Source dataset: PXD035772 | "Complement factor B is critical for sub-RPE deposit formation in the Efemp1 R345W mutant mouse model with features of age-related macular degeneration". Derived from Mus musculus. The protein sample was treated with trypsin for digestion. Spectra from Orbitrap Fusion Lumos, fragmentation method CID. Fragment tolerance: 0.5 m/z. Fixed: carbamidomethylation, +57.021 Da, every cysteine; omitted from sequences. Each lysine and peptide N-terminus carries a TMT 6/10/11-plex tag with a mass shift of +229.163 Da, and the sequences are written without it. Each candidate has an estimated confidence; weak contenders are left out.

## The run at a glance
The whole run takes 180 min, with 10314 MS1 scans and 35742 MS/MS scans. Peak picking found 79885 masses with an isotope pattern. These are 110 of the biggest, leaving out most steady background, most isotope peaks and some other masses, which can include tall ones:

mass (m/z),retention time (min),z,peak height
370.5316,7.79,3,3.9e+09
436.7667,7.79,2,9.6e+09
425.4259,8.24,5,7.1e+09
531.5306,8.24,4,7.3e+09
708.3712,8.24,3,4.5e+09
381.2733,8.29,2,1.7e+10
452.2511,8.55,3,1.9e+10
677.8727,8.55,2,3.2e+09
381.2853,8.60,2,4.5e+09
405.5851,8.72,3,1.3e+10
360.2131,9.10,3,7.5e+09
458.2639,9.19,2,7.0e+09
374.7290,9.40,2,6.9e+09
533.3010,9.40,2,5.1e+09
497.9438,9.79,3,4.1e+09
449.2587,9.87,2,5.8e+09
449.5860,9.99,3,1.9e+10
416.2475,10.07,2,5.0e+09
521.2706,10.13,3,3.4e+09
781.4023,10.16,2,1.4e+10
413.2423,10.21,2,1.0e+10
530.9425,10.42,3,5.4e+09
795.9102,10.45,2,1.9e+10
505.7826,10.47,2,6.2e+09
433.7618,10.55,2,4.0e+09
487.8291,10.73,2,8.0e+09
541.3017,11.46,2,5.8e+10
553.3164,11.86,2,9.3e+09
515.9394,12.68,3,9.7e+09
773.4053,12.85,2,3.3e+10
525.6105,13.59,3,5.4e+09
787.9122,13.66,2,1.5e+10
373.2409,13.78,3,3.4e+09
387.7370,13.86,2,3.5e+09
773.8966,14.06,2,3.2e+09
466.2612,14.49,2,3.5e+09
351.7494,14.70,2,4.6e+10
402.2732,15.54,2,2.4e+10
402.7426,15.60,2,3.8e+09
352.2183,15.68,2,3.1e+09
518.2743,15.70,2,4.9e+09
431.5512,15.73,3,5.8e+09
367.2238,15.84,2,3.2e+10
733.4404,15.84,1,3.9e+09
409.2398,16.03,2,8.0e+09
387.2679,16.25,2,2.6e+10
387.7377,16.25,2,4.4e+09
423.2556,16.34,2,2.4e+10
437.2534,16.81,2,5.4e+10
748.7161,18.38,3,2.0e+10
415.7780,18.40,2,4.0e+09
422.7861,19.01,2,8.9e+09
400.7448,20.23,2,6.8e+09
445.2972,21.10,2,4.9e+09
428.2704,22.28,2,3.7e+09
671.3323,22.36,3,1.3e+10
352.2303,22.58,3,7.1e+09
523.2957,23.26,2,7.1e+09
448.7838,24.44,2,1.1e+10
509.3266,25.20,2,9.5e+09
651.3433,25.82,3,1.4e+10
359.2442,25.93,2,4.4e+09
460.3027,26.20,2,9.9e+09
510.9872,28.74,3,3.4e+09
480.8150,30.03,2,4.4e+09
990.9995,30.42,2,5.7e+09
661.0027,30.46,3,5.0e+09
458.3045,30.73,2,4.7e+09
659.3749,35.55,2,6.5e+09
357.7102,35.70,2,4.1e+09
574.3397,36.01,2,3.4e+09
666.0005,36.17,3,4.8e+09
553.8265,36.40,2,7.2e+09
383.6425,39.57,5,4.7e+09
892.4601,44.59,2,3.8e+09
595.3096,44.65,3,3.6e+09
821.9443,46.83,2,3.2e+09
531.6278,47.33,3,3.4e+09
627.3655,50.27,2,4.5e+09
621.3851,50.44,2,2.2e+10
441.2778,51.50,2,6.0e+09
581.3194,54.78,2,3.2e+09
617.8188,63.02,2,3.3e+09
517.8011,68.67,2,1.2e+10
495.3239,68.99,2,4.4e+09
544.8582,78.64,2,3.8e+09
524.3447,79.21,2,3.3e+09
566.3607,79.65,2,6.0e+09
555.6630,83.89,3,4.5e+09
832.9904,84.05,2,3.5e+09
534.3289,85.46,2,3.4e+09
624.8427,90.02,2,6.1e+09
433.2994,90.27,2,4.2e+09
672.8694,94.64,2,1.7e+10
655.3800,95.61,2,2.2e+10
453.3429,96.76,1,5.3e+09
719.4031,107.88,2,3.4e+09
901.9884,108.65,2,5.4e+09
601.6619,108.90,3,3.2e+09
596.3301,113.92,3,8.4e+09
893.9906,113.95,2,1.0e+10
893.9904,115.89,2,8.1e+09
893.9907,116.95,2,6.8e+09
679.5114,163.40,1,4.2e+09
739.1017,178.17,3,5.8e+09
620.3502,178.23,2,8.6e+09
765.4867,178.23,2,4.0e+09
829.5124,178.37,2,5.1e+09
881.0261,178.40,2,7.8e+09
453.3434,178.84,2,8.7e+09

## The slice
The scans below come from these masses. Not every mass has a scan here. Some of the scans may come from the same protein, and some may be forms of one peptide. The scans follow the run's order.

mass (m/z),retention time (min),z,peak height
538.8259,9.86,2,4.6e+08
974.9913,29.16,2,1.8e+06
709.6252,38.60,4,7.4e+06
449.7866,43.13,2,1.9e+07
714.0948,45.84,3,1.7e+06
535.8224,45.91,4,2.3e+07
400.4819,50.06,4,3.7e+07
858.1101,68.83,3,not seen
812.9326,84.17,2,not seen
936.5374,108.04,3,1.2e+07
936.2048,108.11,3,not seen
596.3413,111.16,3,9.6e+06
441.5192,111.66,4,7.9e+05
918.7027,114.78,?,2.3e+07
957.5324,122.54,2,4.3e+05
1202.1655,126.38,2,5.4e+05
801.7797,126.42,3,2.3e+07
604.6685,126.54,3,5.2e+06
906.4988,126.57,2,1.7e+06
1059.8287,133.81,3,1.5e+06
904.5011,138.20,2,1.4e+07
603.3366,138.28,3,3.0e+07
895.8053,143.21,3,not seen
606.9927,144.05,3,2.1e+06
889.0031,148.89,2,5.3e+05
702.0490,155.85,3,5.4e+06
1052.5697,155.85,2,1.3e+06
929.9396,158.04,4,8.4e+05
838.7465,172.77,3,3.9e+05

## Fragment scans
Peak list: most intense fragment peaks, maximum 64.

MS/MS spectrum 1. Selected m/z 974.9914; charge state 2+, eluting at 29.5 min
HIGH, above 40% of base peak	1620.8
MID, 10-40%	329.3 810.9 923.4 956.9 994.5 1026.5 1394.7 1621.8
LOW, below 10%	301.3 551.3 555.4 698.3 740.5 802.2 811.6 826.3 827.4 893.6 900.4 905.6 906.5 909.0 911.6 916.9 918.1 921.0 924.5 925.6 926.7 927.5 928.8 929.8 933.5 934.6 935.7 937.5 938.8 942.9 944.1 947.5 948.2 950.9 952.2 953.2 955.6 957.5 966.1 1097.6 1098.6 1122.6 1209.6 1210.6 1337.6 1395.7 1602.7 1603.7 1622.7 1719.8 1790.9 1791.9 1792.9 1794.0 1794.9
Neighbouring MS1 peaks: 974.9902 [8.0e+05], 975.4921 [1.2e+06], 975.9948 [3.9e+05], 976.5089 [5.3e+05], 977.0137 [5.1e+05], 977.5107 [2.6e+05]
Sequences that fit:
1. VPEGQSQAPSSTSTSTR (confidence 0.99)
Protein: A-kinase anchor protein 13 (Akap13, E9Q394)
Fragment ions:
ion	m/z
a_1+	301.3
b_1+	329.3
y_5+	551.3
b_3+	555.4
b_5+	740.5
y_16++	810.9
y_8+	826.3
b_6+	827.4
y_9-H2O+	905.6
y_9-NH3+	906.5
y_9+	923.4
y_9+ isotope	924.5
b_7-H2O+	937.5
b_7+	955.6
precursor-H2O++	966.1
y_10+	994.5
b_8+	1026.5
y_11+	1122.6
y_12+	1209.6
y_13+	1337.6
y_14+	1394.7
y_14+ isotope	1395.7
y_16-H2O+	1602.7
y_16+	1620.8
y_16+ isotope	1621.8

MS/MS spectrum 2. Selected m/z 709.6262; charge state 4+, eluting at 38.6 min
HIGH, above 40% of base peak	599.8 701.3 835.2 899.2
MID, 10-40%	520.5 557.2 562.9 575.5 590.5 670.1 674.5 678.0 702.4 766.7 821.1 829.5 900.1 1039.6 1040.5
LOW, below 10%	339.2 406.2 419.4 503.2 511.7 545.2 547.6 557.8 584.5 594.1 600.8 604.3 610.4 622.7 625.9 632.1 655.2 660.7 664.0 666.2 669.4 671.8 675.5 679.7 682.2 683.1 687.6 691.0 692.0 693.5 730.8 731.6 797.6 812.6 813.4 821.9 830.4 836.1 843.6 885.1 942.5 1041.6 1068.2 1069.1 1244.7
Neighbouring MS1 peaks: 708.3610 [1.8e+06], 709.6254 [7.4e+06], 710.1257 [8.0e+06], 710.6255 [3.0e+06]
Sequences that fit:
1. QGHREPVQGEIAHQPLQPTGPSSR (confidence 0.99)
Protein: Histidine-rich calcium-binding protein (Hrc, Q9WVE4)
Fragment ions:
ion	m/z
y_5+	503.2
y_10++	520.5
b_13+++	557.2
b_14+++	599.8
y_6+	604.3
b_15+++	632.1
b_16+++	670.1
b_10++	674.5
y_7+	701.3
y_7+ isotope	702.4
b_12++	766.7
y_8+	829.5
y_8+ isotope	830.4
b_13++	835.2
b_14++	899.2
y_9+	942.5
y_10+	1039.6
y_10+ isotope	1040.5
b_17++	1068.2

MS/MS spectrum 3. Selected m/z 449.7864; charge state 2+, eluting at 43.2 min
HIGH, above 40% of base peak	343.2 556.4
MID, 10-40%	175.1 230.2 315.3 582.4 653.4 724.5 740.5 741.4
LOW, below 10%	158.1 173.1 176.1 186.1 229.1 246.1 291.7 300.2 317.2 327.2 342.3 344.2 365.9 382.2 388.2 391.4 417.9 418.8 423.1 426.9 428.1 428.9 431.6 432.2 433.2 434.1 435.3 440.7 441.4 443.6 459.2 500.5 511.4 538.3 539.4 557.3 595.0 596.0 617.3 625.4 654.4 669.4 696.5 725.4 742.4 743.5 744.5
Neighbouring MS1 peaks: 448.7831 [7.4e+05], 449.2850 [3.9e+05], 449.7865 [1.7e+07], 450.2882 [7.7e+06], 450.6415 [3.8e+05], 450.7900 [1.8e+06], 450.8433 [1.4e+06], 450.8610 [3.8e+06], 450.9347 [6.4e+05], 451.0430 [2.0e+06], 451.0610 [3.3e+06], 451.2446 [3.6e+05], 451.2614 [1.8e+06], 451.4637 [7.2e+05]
Sequences that fit:
1. LPAAAAR (confidence 0.99)
Protein: Obscurin (Obscn, A2AAJ9)
Fragment ions:
ion	m/z
y_1-NH3+	158.1
y_1+	175.1
y_2-NH3+	229.1
y_5++	230.2
y_3-NH3+	300.2
a_1+	315.3
b_1+	343.2
precursor-H2O++	440.7
b_3+	511.4
y_6+	556.4
y_6+ isotope	557.3
b_4+	582.4
b_5+	653.4
b_5+ isotope	654.4
b_6+	724.5
b_6+ isotope	725.4

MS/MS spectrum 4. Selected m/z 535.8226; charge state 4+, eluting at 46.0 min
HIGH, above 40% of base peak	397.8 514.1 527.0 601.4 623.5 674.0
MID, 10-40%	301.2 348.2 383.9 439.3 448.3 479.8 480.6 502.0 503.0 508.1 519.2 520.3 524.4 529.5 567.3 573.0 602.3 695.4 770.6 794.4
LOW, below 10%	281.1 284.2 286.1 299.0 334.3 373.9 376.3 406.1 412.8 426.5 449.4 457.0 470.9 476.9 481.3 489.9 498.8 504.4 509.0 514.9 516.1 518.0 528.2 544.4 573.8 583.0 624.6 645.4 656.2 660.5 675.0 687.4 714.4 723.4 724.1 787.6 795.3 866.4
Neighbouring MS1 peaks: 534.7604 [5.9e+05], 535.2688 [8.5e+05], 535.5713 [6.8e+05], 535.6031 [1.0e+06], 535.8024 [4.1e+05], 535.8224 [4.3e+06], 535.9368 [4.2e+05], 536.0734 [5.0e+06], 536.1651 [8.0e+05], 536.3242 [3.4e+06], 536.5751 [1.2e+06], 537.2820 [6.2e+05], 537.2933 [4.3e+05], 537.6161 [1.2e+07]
Sequences that fit:
1. HEAQVTTSVKPQK (confidence 0.99)
Protein: Obscurin (Obscn, A2AAJ9)
Fragment ions:
ion	m/z
y_3++	301.2
b_4++	348.2
y_1+	376.3
b_5++	397.8
b_6-H2O++	439.3
b_6++	448.3
b_7-H2O++	489.9
b_7++	498.8
y_2+	504.4
b_10+++	514.1
y_5++	529.5
b_3+	567.3
y_6++	573.0
y_3+	601.4
y_3+ isotope	602.3
y_7++	623.5
y_8++	674.0
b_4+	695.4
y_9++	723.4
b_10++	770.6
y_10++	787.6
b_5+	794.4
b_5+ isotope	795.3

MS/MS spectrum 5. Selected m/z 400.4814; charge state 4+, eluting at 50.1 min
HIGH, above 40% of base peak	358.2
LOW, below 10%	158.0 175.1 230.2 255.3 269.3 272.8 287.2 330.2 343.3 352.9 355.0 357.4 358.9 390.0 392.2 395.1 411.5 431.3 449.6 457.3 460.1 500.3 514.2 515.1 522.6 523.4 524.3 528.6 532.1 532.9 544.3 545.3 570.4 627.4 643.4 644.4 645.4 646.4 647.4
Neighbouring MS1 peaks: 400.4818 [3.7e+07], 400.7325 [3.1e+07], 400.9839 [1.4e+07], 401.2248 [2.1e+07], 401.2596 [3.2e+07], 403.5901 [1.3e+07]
Sequences that fit:
1. IGHGNLPHLQQR (confidence 0.80)
Protein: V-set and immunoglobulin domain-containing protein 8 (Vsig8, Q6P3A4), if the peptide is right
Fragment ions:
ion	m/z
y_1+	175.1
b_3++	269.3
y_8-NH3+++	330.2
b_1+	343.3

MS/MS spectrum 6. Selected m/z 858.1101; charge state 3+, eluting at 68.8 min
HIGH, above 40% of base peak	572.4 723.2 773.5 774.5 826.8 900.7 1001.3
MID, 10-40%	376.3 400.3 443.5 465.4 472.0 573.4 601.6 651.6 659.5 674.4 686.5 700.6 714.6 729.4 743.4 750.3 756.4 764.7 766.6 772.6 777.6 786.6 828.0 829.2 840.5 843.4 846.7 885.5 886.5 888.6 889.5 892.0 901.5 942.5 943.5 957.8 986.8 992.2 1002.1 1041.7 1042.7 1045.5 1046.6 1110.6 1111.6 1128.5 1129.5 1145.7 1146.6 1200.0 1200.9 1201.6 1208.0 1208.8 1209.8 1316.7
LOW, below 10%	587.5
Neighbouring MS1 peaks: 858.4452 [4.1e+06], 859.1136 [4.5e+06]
Sequences that fit:
1. RNQQEGVCPEGSIDNSPVK (confidence 0.99)
Protein: Serotransferrin (Tf, Q921I1)
Fragment ions:
ion	m/z
y_1+	376.3
b_5++	443.5
b_6++	472.0
y_3+	572.4
b_8++	601.6
y_4+	659.5
y_11++	686.5
b_10++	714.6
b_4+	756.4
y_12++	766.6
y_5+	773.5
y_5+ isotope	774.5
b_12++	786.6
b_5+	885.5
b_5+ isotope	886.5
y_6+	888.6
y_6+ isotope	889.5
b_14++	900.7
b_6+	942.5
b_15++	957.8
b_16-H2O++	992.2
b_16++ or y_7+	1001.3
b_7+	1041.7
y_9+	1145.7
y_9+ isotope	1146.6
b_8+	1201.6

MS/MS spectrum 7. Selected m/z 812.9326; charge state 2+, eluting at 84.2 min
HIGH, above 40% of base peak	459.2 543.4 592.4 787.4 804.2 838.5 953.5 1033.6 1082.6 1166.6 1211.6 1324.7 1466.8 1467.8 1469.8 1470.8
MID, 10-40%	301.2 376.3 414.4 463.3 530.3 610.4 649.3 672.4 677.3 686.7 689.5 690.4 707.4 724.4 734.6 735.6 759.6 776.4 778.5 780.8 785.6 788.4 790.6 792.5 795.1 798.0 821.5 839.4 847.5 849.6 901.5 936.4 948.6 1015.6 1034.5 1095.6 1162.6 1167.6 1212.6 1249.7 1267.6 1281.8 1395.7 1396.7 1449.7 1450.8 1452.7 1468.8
Sequences that fit:
1. NDAFVAADSEK (confidence 0.98)
Protein: Telomere-associated protein RIF1 (Rif1, Q6PR54)
Fragment ions:
ion	m/z
y_1+	376.3
b_2+	459.2
b_3+	530.3
y_3+	592.4
a_4+	649.3
b_4+	677.3
y_4-NH3+	690.4
y_4+	707.4
b_5+	776.4
y_5+	778.5
precursor-H2O++	804.2
b_6+	847.5
y_6+	849.6
b_7-NH3+	901.5
y_7+	948.6
b_8-H2O+	1015.6
b_8+	1033.6
b_8+ isotope	1034.5
y_8+	1095.6
y_9+	1166.6
y_9+ isotope	1167.6
b_10+	1249.7
y_10+	1281.8

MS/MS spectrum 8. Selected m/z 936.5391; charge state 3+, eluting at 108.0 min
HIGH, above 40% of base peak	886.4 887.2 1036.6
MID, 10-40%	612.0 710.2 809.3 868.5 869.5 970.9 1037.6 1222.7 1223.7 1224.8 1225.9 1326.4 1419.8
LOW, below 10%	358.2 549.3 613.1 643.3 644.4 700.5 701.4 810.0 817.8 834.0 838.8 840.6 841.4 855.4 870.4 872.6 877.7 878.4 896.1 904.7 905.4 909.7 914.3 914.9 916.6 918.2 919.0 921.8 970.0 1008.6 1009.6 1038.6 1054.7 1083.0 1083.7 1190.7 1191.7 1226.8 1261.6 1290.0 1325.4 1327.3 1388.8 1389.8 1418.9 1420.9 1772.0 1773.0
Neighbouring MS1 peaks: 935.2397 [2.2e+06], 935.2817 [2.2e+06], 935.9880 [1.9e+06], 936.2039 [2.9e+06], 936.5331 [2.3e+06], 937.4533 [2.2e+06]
Sequences that fit:
1. GAPSTGPAPAPGPTPVPASVPRPAAK isolated at M+1 (confidence 0.90)
Protein: Beta-crystallin B1 (Crybb1, Q9WVJ5)
Fragment ions:
ion	m/z
b_2+	358.2
y_10++	612.0
b_5+	643.3
b_6+	700.5
b_6+ isotope	701.4
y_12++	710.2
y_14++	809.3
b_17++	841.4
b_8+	868.5
y_16++	886.4
y_17++	921.8
a_10+	1008.6
b_10+	1036.6
y_8+	1054.7
b_12+	1190.7
b_12+ isotope	1191.7
y_10+	1222.7
b_14+	1388.8
b_14+ isotope	1389.8
y_12+	1418.9

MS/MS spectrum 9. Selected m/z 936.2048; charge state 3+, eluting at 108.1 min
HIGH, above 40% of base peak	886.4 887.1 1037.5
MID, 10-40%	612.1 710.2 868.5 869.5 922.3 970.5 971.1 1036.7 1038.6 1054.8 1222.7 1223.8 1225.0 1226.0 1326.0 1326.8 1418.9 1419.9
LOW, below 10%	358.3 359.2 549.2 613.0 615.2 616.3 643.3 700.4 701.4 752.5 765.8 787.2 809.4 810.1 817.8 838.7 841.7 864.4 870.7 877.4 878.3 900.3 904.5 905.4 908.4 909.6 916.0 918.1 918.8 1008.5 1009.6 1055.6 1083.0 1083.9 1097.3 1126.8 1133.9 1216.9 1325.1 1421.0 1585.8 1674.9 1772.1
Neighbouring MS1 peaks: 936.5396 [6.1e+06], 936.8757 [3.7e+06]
Sequences that fit:
1. GAPSTGPAPAPGPTPVPASVPRPAAK (confidence 0.90)
Protein: Beta-crystallin B1 (Crybb1, Q9WVJ5)
Fragment ions:
ion	m/z
y_10++	612.1
b_5+	643.3
b_6+	700.4
y_12++	710.2
y_14++	809.4
b_17++	841.7
y_6+ or b_8+	868.5
y_16++	886.4
y_18++ or b_20++	970.5
b_21-H2O++	1009.6
b_10+	1036.7
y_8-NH3+	1037.5
y_8-NH3+ isotope	1038.6
y_10+	1222.7
y_10+ isotope	1223.8
y_12+	1418.9

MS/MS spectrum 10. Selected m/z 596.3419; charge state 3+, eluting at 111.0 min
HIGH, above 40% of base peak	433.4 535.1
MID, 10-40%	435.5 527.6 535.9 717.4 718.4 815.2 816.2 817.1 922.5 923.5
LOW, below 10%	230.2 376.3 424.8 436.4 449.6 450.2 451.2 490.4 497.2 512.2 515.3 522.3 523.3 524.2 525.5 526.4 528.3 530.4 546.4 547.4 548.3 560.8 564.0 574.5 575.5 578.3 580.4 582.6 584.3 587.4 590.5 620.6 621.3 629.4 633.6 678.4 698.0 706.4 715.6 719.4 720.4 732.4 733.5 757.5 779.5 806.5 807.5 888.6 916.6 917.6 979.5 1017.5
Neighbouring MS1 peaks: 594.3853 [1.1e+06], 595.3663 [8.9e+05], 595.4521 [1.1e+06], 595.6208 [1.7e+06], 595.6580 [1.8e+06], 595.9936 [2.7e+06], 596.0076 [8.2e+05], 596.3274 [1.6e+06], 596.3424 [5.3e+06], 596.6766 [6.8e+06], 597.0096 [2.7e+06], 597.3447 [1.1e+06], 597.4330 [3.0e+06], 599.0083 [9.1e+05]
Sequences that fit:
1. YEVVSDGLYRK (confidence 0.99)
Protein: Obscurin (Obscn, A2AAJ9)
Fragment ions:
ion	m/z
y_1+	376.3
y_5++	433.4
y_2-NH3+	515.3
b_2+	522.3
b_3+	621.3
y_9++	633.6
y_3-NH3+	678.4
b_10++	706.4
b_6+	922.5
b_6+ isotope	923.5
b_7+	979.5

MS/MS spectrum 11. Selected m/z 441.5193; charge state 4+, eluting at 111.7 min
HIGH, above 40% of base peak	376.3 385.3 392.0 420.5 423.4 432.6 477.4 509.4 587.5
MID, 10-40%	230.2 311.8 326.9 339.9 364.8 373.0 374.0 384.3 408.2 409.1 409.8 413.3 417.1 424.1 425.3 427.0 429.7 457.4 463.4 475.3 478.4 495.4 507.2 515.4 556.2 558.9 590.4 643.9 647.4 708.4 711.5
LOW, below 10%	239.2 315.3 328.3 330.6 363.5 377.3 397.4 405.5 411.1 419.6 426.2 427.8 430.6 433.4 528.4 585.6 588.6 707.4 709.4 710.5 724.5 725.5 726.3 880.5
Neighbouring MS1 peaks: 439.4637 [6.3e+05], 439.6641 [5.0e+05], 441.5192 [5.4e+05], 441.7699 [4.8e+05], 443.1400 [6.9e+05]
Sequences that fit:
1. VSVHDLHVGITK (confidence 0.99)
Protein: Obscurin (Obscn, A2AAJ9)
Fragment ions:
ion	m/z
y_2++	239.2
b_4++	326.9
y_1+	376.3
y_1+ isotope	377.3
b_5++	384.3
b_9+++	392.0
y_9+++	417.1
y_2+	477.4
y_2+ isotope	478.4
b_7++	509.4
b_3+	515.4
y_8++	556.2
b_8++	558.9
b_9++	587.5
y_3+	590.4
b_10++	643.9
y_4+	647.4
b_6+	880.5

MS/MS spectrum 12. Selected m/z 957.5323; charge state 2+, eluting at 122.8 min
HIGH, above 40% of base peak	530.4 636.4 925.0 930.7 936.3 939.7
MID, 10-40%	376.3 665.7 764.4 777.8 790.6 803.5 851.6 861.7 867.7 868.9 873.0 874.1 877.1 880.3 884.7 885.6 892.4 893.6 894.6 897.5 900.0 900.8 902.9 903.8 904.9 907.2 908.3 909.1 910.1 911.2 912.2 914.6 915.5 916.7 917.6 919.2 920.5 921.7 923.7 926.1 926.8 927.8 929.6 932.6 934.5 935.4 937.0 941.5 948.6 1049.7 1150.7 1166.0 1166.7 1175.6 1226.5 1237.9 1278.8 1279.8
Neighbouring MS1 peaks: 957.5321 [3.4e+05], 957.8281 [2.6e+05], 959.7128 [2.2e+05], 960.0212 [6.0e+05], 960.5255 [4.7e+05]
Sequences that fit:
1. SFGDQTTSATLTVK (confidence 0.85)
Protein: Obscurin (Obscn, A2AAJ9)
Fragment ions:
ion	m/z
y_1+	376.3
b_4+	636.4
b_5+	764.4
y_5+	790.6
y_6+	861.7
y_8+	1049.7
y_9+	1150.7
y_10+	1278.8
y_10+ isotope	1279.8

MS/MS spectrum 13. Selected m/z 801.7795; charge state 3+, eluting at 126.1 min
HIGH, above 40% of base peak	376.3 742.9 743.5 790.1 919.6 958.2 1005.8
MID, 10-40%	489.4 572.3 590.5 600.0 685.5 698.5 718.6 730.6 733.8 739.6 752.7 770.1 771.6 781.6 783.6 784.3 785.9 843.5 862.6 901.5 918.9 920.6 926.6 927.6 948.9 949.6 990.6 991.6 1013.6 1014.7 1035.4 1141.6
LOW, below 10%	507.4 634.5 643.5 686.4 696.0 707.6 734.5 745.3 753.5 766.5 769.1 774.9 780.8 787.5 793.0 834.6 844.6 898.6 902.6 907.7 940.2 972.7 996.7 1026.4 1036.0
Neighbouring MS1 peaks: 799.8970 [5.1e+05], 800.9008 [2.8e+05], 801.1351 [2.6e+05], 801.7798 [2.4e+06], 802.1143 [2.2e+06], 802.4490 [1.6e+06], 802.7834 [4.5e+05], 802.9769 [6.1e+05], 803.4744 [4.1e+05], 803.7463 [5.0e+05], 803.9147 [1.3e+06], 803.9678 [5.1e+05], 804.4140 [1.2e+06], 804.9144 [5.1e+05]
Sequences that fit:
1. AAAELLQSQGSQAGGSQTLK (confidence 0.99)
Protein: Septin-6 (Septin6, Q9R1T4)
Fragment ions:
ion	m/z
y_1+	376.3
y_2+	489.4
b_8++	507.4
b_4+	572.3
y_3+	590.5
b_10++	600.0
b_11-H2O++	634.5
b_11++	643.5
b_5+	685.5
b_5+ isotope	686.4
y_12++	696.0
b_12-H2O++	698.5
b_12++	707.6
y_4+	718.6
y_13-H2O++	730.6
y_13++	739.6
b_13++	742.9
b_14++	771.6
y_5-H2O+	787.5
b_16-H2O++	834.6
b_16++	843.5
y_6+	862.6
a_7+ or b_17-H2O++	898.6
y_7-H2O+	901.5
b_17++ or y_16-H2O++	907.7
y_7+	919.6
y_7+ isotope	920.6
b_7+	926.6
b_7+ isotope	927.6
b_18++	958.2
y_8+	990.6
y_8+ isotope	991.6
b_19-H2O++	1005.8
b_8+	1013.6
b_19++	1014.7
b_9+	1141.6

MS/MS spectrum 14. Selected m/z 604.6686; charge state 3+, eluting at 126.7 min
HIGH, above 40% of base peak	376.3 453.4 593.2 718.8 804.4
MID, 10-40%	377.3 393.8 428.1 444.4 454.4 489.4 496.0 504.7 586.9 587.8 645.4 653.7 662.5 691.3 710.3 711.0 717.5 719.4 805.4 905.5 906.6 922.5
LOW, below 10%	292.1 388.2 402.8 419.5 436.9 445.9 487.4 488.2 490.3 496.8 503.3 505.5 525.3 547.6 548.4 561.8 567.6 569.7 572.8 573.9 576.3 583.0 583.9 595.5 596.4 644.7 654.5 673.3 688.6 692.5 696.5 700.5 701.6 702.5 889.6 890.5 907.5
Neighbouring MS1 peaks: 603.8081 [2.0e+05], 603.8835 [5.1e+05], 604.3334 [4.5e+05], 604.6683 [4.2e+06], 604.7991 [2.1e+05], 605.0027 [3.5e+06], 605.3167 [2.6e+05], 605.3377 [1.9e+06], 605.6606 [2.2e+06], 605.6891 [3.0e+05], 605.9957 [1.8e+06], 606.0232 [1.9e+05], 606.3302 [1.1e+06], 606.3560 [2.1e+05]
Sequences that fit:
1. ASDTSITW[Trp->Kynurenin]NNLK (confidence 0.90)
Protein: Serotransferrin (Tf, Q921I1)
Fragment ions:
ion	m/z
y_1+	376.3
y_1+ isotope	377.3
b_2+	388.2
b_6-H2O++	393.8
b_6++	402.8
b_7-H2O++	444.4
b_7++	453.4
y_2+	489.4
y_2+ isotope	490.3
b_3+	503.3
y_6++	504.7
b_8++	548.4
a_4+	576.3
b_10++	662.5
b_5-H2O+	673.3
b_5+	691.3
b_5+ isotope	692.5
y_4+	717.5
b_11++	718.8
b_6+	804.4
b_6+ isotope	805.4
y_5-H2O+	889.6
y_5-NH3+	890.5
b_7+	905.5
b_7+ isotope	906.6

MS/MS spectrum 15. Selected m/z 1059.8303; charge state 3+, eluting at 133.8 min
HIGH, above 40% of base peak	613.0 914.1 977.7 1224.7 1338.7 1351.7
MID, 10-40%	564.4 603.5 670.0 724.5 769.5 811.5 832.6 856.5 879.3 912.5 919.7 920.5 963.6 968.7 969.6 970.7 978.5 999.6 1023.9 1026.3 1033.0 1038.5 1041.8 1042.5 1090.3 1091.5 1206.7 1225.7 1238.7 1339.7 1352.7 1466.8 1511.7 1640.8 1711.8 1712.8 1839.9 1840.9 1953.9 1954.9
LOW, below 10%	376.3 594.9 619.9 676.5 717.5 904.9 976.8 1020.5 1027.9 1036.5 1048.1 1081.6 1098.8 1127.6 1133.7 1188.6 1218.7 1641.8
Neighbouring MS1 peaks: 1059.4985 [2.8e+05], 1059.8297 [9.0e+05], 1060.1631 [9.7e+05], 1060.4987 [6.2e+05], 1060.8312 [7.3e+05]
Sequences that fit: unknown

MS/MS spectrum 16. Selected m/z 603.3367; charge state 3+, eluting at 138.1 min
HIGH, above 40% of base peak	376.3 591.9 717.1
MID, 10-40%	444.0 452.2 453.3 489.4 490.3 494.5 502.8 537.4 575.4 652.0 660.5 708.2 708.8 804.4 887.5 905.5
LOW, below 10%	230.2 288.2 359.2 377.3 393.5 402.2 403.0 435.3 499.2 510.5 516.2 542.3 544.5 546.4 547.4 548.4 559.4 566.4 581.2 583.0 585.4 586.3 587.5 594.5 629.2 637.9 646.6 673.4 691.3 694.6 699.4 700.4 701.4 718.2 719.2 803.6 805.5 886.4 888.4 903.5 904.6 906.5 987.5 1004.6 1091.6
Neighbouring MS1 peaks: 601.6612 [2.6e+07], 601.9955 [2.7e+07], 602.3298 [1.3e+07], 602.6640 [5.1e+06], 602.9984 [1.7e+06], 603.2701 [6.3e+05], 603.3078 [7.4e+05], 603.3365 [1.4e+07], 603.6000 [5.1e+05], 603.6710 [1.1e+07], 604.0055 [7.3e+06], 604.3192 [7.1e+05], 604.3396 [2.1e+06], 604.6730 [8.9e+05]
Relative to scan 14, the neutral mass is about 4.00 Da lighter. Shared peaks include scan 14's b_5+, b_6+, b_7+, b_7++, y_1+ and y_2+. Shifted by that mass, divided by the ion's charge: scan 14's b_8++ to 546.4, b_10++ to 660.5, b_11++ to 717.1, y_6++ to 502.8.
Sequences that fit:
1. ASDTSITWNNLK (confidence 0.99)
Protein: Serotransferrin (Tf, Q921I1)
Fragment ions:
ion	m/z
y_1+	376.3
y_1+ isotope	377.3
y_5++	452.2
b_7++	453.3
y_2+	489.4
y_2+ isotope	490.3
y_6++	502.8
b_8-H2O++	537.4
b_8++	546.4
y_7++	559.4
y_3-H2O+	585.4
b_10++	660.5
b_5-H2O+	673.4
b_5+	691.3
y_4-NH3+	700.4
y_4-NH3+ isotope	701.4
b_11++	717.1
b_6+	804.4
b_6+ isotope	805.5
y_5-NH3+	886.4
b_7-H2O+	887.5
b_7-H2O+ isotope	888.4
y_5+	903.5
b_7+	905.5
b_7+ isotope	906.5
y_6-NH3+	987.5
y_6+	1004.6
b_8+	1091.6

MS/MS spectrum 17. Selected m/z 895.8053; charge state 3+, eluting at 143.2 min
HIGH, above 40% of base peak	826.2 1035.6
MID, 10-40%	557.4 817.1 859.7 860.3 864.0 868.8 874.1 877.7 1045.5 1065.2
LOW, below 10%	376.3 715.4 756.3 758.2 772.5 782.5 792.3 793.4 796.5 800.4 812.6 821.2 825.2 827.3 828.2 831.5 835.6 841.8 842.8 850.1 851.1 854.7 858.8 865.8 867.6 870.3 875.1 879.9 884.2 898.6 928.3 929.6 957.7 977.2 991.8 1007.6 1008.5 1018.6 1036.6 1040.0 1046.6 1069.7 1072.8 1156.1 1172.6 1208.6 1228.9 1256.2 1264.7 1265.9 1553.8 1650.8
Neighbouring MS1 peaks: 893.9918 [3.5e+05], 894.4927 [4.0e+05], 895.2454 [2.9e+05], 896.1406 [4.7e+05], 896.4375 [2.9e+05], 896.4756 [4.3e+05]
Sequences that fit:
1. IVDLNNHPPTFYGESGPQNK (confidence 0.99)
Protein: Cadherin-related family member 1 (Cdhr1, Q8VHP6)
Fragment ions:
ion	m/z
y_1+	376.3
b_3+	557.4
y_4+	715.4
y_5+	772.5
y_13-H2O++	817.1
b_12++	821.2
y_13++	826.2
y_6+	859.7
b_6+	898.6
b_15++	957.7
a_7+	1007.6
b_7-NH3+	1018.6
b_7+	1035.6
b_7+ isotope	1036.6
y_8+	1045.5
y_8+ isotope	1046.6
y_17++	1065.2
y_9+	1208.6
y_12+	1553.8
y_13+	1650.8

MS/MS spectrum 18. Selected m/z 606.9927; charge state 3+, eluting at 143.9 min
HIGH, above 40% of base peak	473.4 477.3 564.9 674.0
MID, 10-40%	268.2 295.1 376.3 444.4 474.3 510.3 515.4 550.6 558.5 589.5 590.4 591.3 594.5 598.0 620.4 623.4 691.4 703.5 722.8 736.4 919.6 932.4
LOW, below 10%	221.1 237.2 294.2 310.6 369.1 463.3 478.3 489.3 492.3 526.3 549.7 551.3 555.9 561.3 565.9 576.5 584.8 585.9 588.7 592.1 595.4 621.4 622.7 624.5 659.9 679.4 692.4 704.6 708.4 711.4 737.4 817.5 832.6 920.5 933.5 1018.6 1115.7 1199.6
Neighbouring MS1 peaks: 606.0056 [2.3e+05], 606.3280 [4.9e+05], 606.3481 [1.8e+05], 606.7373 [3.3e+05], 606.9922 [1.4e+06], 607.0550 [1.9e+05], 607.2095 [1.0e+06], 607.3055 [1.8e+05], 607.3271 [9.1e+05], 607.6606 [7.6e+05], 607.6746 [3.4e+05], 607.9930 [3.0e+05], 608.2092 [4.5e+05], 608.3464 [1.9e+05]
Sequences that fit:
1. CVPCADPVAFPK (confidence 0.99)
Protein: Serotransferrin (Tf, Q921I1)
Fragment ions:
ion	m/z
y_2++	237.2
y_1+	376.3
y_6++	444.4
y_2+	473.4
y_2+ isotope	474.3
b_2+	489.3
b_7++	515.4
b_8-H2O++	555.9
b_8++	564.9
y_3+	620.4
y_3+ isotope	621.4
b_10++	674.0
y_4+	691.4
y_4+ isotope	692.4
b_11++	722.8
b_5+	817.5
b_6+	932.4
b_6+ isotope	933.5
b_9+	1199.6

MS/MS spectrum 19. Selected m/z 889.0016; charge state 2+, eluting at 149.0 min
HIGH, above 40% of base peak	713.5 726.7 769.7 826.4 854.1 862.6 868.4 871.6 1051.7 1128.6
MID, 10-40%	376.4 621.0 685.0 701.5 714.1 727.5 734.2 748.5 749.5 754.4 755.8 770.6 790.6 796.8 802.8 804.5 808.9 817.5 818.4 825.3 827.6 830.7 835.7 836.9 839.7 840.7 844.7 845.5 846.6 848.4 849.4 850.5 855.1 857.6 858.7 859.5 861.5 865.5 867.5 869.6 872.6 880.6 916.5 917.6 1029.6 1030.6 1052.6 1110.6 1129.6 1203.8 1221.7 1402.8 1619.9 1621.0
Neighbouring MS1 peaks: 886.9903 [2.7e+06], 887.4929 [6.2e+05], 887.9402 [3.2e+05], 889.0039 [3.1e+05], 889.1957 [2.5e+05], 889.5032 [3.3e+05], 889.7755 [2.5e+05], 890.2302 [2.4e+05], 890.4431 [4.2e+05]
Sequences that fit:
1. DLTEEVIGSEVK (confidence 0.60)
Protein: Sialidase-3 (Neu3, Q9JMH7), if the peptide is right
Fragment ions:
ion	m/z
y_1+	376.4
y_5+	748.5
b_5+	817.5
y_6+	861.5
b_6+	916.5
b_7+	1029.6

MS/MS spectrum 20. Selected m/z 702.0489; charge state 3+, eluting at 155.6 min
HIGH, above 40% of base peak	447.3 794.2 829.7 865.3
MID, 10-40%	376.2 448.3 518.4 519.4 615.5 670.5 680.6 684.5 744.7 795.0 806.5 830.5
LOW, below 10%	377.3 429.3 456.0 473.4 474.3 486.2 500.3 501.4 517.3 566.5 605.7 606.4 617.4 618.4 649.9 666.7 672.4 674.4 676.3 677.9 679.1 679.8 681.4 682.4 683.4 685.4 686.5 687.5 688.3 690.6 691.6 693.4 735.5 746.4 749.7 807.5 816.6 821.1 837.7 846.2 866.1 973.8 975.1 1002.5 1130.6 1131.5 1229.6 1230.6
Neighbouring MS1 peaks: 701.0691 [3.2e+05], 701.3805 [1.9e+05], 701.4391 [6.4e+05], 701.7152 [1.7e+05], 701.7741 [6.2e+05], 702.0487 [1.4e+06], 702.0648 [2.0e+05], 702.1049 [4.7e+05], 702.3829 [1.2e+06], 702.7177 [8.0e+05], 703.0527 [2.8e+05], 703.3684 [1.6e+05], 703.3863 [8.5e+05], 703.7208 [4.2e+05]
Sequences that fit:
1. EGQDFPVQVEEVAAK (confidence 0.99)
Protein: Obscurin (Obscn, A2AAJ9)
Fragment ions:
ion	m/z
y_1+	376.2
y_1+ isotope	377.3
y_2+	447.3
y_2+ isotope	448.3
y_3+	518.4
y_3+ isotope	519.4
b_9++	615.5
y_4+	617.4
y_4+ isotope	618.4
y_10++	649.9
b_11++	744.7
y_5+	746.4
b_12++	794.2
b_5+	806.5
b_5+ isotope	807.5
b_13++	829.7
b_14++	865.3
b_7+	1002.5
b_8+	1130.6
b_9+	1229.6
b_9+ isotope	1230.6

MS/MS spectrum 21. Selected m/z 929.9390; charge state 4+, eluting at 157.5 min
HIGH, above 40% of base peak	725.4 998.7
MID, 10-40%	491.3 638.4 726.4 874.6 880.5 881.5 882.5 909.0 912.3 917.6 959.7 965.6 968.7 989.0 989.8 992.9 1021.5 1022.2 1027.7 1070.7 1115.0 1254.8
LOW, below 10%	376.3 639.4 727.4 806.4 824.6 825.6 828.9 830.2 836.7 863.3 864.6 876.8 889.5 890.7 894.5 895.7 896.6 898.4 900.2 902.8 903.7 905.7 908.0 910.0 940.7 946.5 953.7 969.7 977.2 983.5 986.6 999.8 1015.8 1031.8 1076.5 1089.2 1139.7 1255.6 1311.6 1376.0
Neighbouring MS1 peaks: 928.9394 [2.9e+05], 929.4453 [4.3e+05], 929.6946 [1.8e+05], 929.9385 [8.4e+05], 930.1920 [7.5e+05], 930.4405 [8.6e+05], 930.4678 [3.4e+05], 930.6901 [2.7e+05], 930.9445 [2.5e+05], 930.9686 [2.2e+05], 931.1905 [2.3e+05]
Sequences that fit:
1. MTVAHM[Oxidation]W[Trp->Kynurenin]FDNQIHEADTTENQSGVSFDK (confidence 0.40)
2. M[Oxidation]TVAHMW[Trp->Kynurenin]FDNQIHEADTTENQSGVSFDK (confidence 0.30)
Protein: Sodium/potassium-transporting ATPase subunit alpha-1 (Atp1a1, Q8VDN2), if the peptide is right
Fragment ions for the leading candidate:
ion	m/z
y_1+	376.3
y_2+	491.3
y_3+	638.4
y_3+ isotope	639.4
y_4+	725.4
y_4+ isotope	726.4
y_5+	824.6
y_13++	828.9
b_20+++	874.6
y_6+	881.5
y_6+ isotope	882.5
b_6-H2O+	898.4
y_7+	968.7
y_7+ isotope	969.7
b_14-H2O++	986.6

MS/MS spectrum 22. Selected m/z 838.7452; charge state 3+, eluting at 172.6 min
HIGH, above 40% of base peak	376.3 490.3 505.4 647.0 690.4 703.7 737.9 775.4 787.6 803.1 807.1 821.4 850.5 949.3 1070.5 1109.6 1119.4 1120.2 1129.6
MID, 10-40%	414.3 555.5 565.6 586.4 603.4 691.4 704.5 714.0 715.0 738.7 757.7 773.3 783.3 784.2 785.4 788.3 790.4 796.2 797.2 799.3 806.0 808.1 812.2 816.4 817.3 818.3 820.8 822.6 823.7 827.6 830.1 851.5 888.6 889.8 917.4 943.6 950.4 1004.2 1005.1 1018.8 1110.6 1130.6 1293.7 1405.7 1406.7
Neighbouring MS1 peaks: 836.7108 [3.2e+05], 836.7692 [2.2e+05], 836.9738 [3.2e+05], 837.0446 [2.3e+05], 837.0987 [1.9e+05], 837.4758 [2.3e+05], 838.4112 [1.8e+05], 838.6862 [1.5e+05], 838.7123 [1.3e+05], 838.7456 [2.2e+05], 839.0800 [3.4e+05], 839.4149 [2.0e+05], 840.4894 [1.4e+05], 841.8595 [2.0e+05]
Sequences that fit:
1. DLAVEDAGEYLCVCGQEK (confidence 0.99)
Protein: Obscurin (Obscn, A2AAJ9)
Fragment ions:
ion	m/z
y_1+	376.3
y_2+	505.4
y_7++	555.5
b_9++	565.6
b_10++	647.0
y_4+	690.4
y_4+ isotope	691.4
b_11++	703.7
y_10++	757.7
b_12++	783.3
y_5+	850.5
y_5+ isotope	851.5
b_7+	943.6
y_7+	1109.6
y_7+ isotope	1110.6
b_9+	1129.6
b_9+ isotope	1130.6
b_11+	1405.7
b_11+ isotope	1406.7

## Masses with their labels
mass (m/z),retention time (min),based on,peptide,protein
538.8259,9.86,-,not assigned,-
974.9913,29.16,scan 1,VPEGQSQAPSSTSTSTR,Akap13
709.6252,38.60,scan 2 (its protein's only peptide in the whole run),QGHREPVQGEIAHQPLQPTGPSSR,Hrc (rests on one peptide)
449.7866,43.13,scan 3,LPAAAAR,Obscn
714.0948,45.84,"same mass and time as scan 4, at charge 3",HEAQVTTSVKPQK,Obscn
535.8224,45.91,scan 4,HEAQVTTSVKPQK,Obscn
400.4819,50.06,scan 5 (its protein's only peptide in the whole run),IGHGNLPHLQQR (uncertain),"Vsig8, if the peptide is right (rests on one peptide)"
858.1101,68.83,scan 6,RNQQEGVCPEGSIDNSPVK,Tf
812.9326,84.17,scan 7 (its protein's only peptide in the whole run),NDAFVAADSEK,Rif1 (rests on one peptide)
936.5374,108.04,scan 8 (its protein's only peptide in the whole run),GAPSTGPAPAPGPTPVPASVPRPAAK isolated at M+1,Crybb1 (rests on one peptide)
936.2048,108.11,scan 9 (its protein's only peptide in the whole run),GAPSTGPAPAPGPTPVPASVPRPAAK,Crybb1 (rests on one peptide)
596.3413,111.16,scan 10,YEVVSDGLYRK,Obscn
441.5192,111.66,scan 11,VSVHDLHVGITK,Obscn
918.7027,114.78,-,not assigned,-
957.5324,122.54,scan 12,SFGDQTTSATLTVK,Obscn
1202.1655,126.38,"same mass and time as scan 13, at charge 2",AAAELLQSQGSQAGGSQTLK,Septin6
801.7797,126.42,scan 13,AAAELLQSQGSQAGGSQTLK,Septin6
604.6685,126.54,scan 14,ASDTSITW[Trp->Kynurenin]NNLK,Tf
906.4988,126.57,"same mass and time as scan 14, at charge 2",ASDTSITW[Trp->Kynurenin]NNLK,Tf
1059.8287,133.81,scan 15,not assigned,-
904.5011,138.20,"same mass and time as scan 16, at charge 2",ASDTSITWNNLK,Tf
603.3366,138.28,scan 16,ASDTSITWNNLK,Tf
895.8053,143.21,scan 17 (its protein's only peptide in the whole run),IVDLNNHPPTFYGESGPQNK,Cdhr1 (rests on one peptide)
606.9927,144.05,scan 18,CVPCADPVAFPK,Tf
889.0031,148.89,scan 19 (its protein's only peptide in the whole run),DLTEEVIGSEVK (uncertain),"Neu3, if the peptide is right (rests on one peptide)"
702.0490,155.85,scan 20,EGQDFPVQVEEVAAK,Obscn
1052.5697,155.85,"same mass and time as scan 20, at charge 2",EGQDFPVQVEEVAAK,Obscn
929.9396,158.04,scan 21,MTVAHM[Oxidation]W[Trp->Kynurenin]FDNQIHEADTTENQSGVSFDK (only a guess),"Atp1a1, if the peptide is right"
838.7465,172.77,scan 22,DLAVEDAGEYLCVCGQEK,Obscn

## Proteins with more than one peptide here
- Scans 3, 4, 10, 11, 12, 20 and 22: 7 peptides of Obscurin (Obscn, A2AAJ9). These scans cover residues 706-712, 2229-2243, 2767-2777, 3161-3172, 3689-3702, 4542-4559 and 5784-5796 of its 8886 residues.
- Scans 6, 14, 16 and 18: 3 peptides of Serotransferrin (Tf, Q921I1). These scans cover residues 177-188, 343-361 and 456-467 of its 697 residues.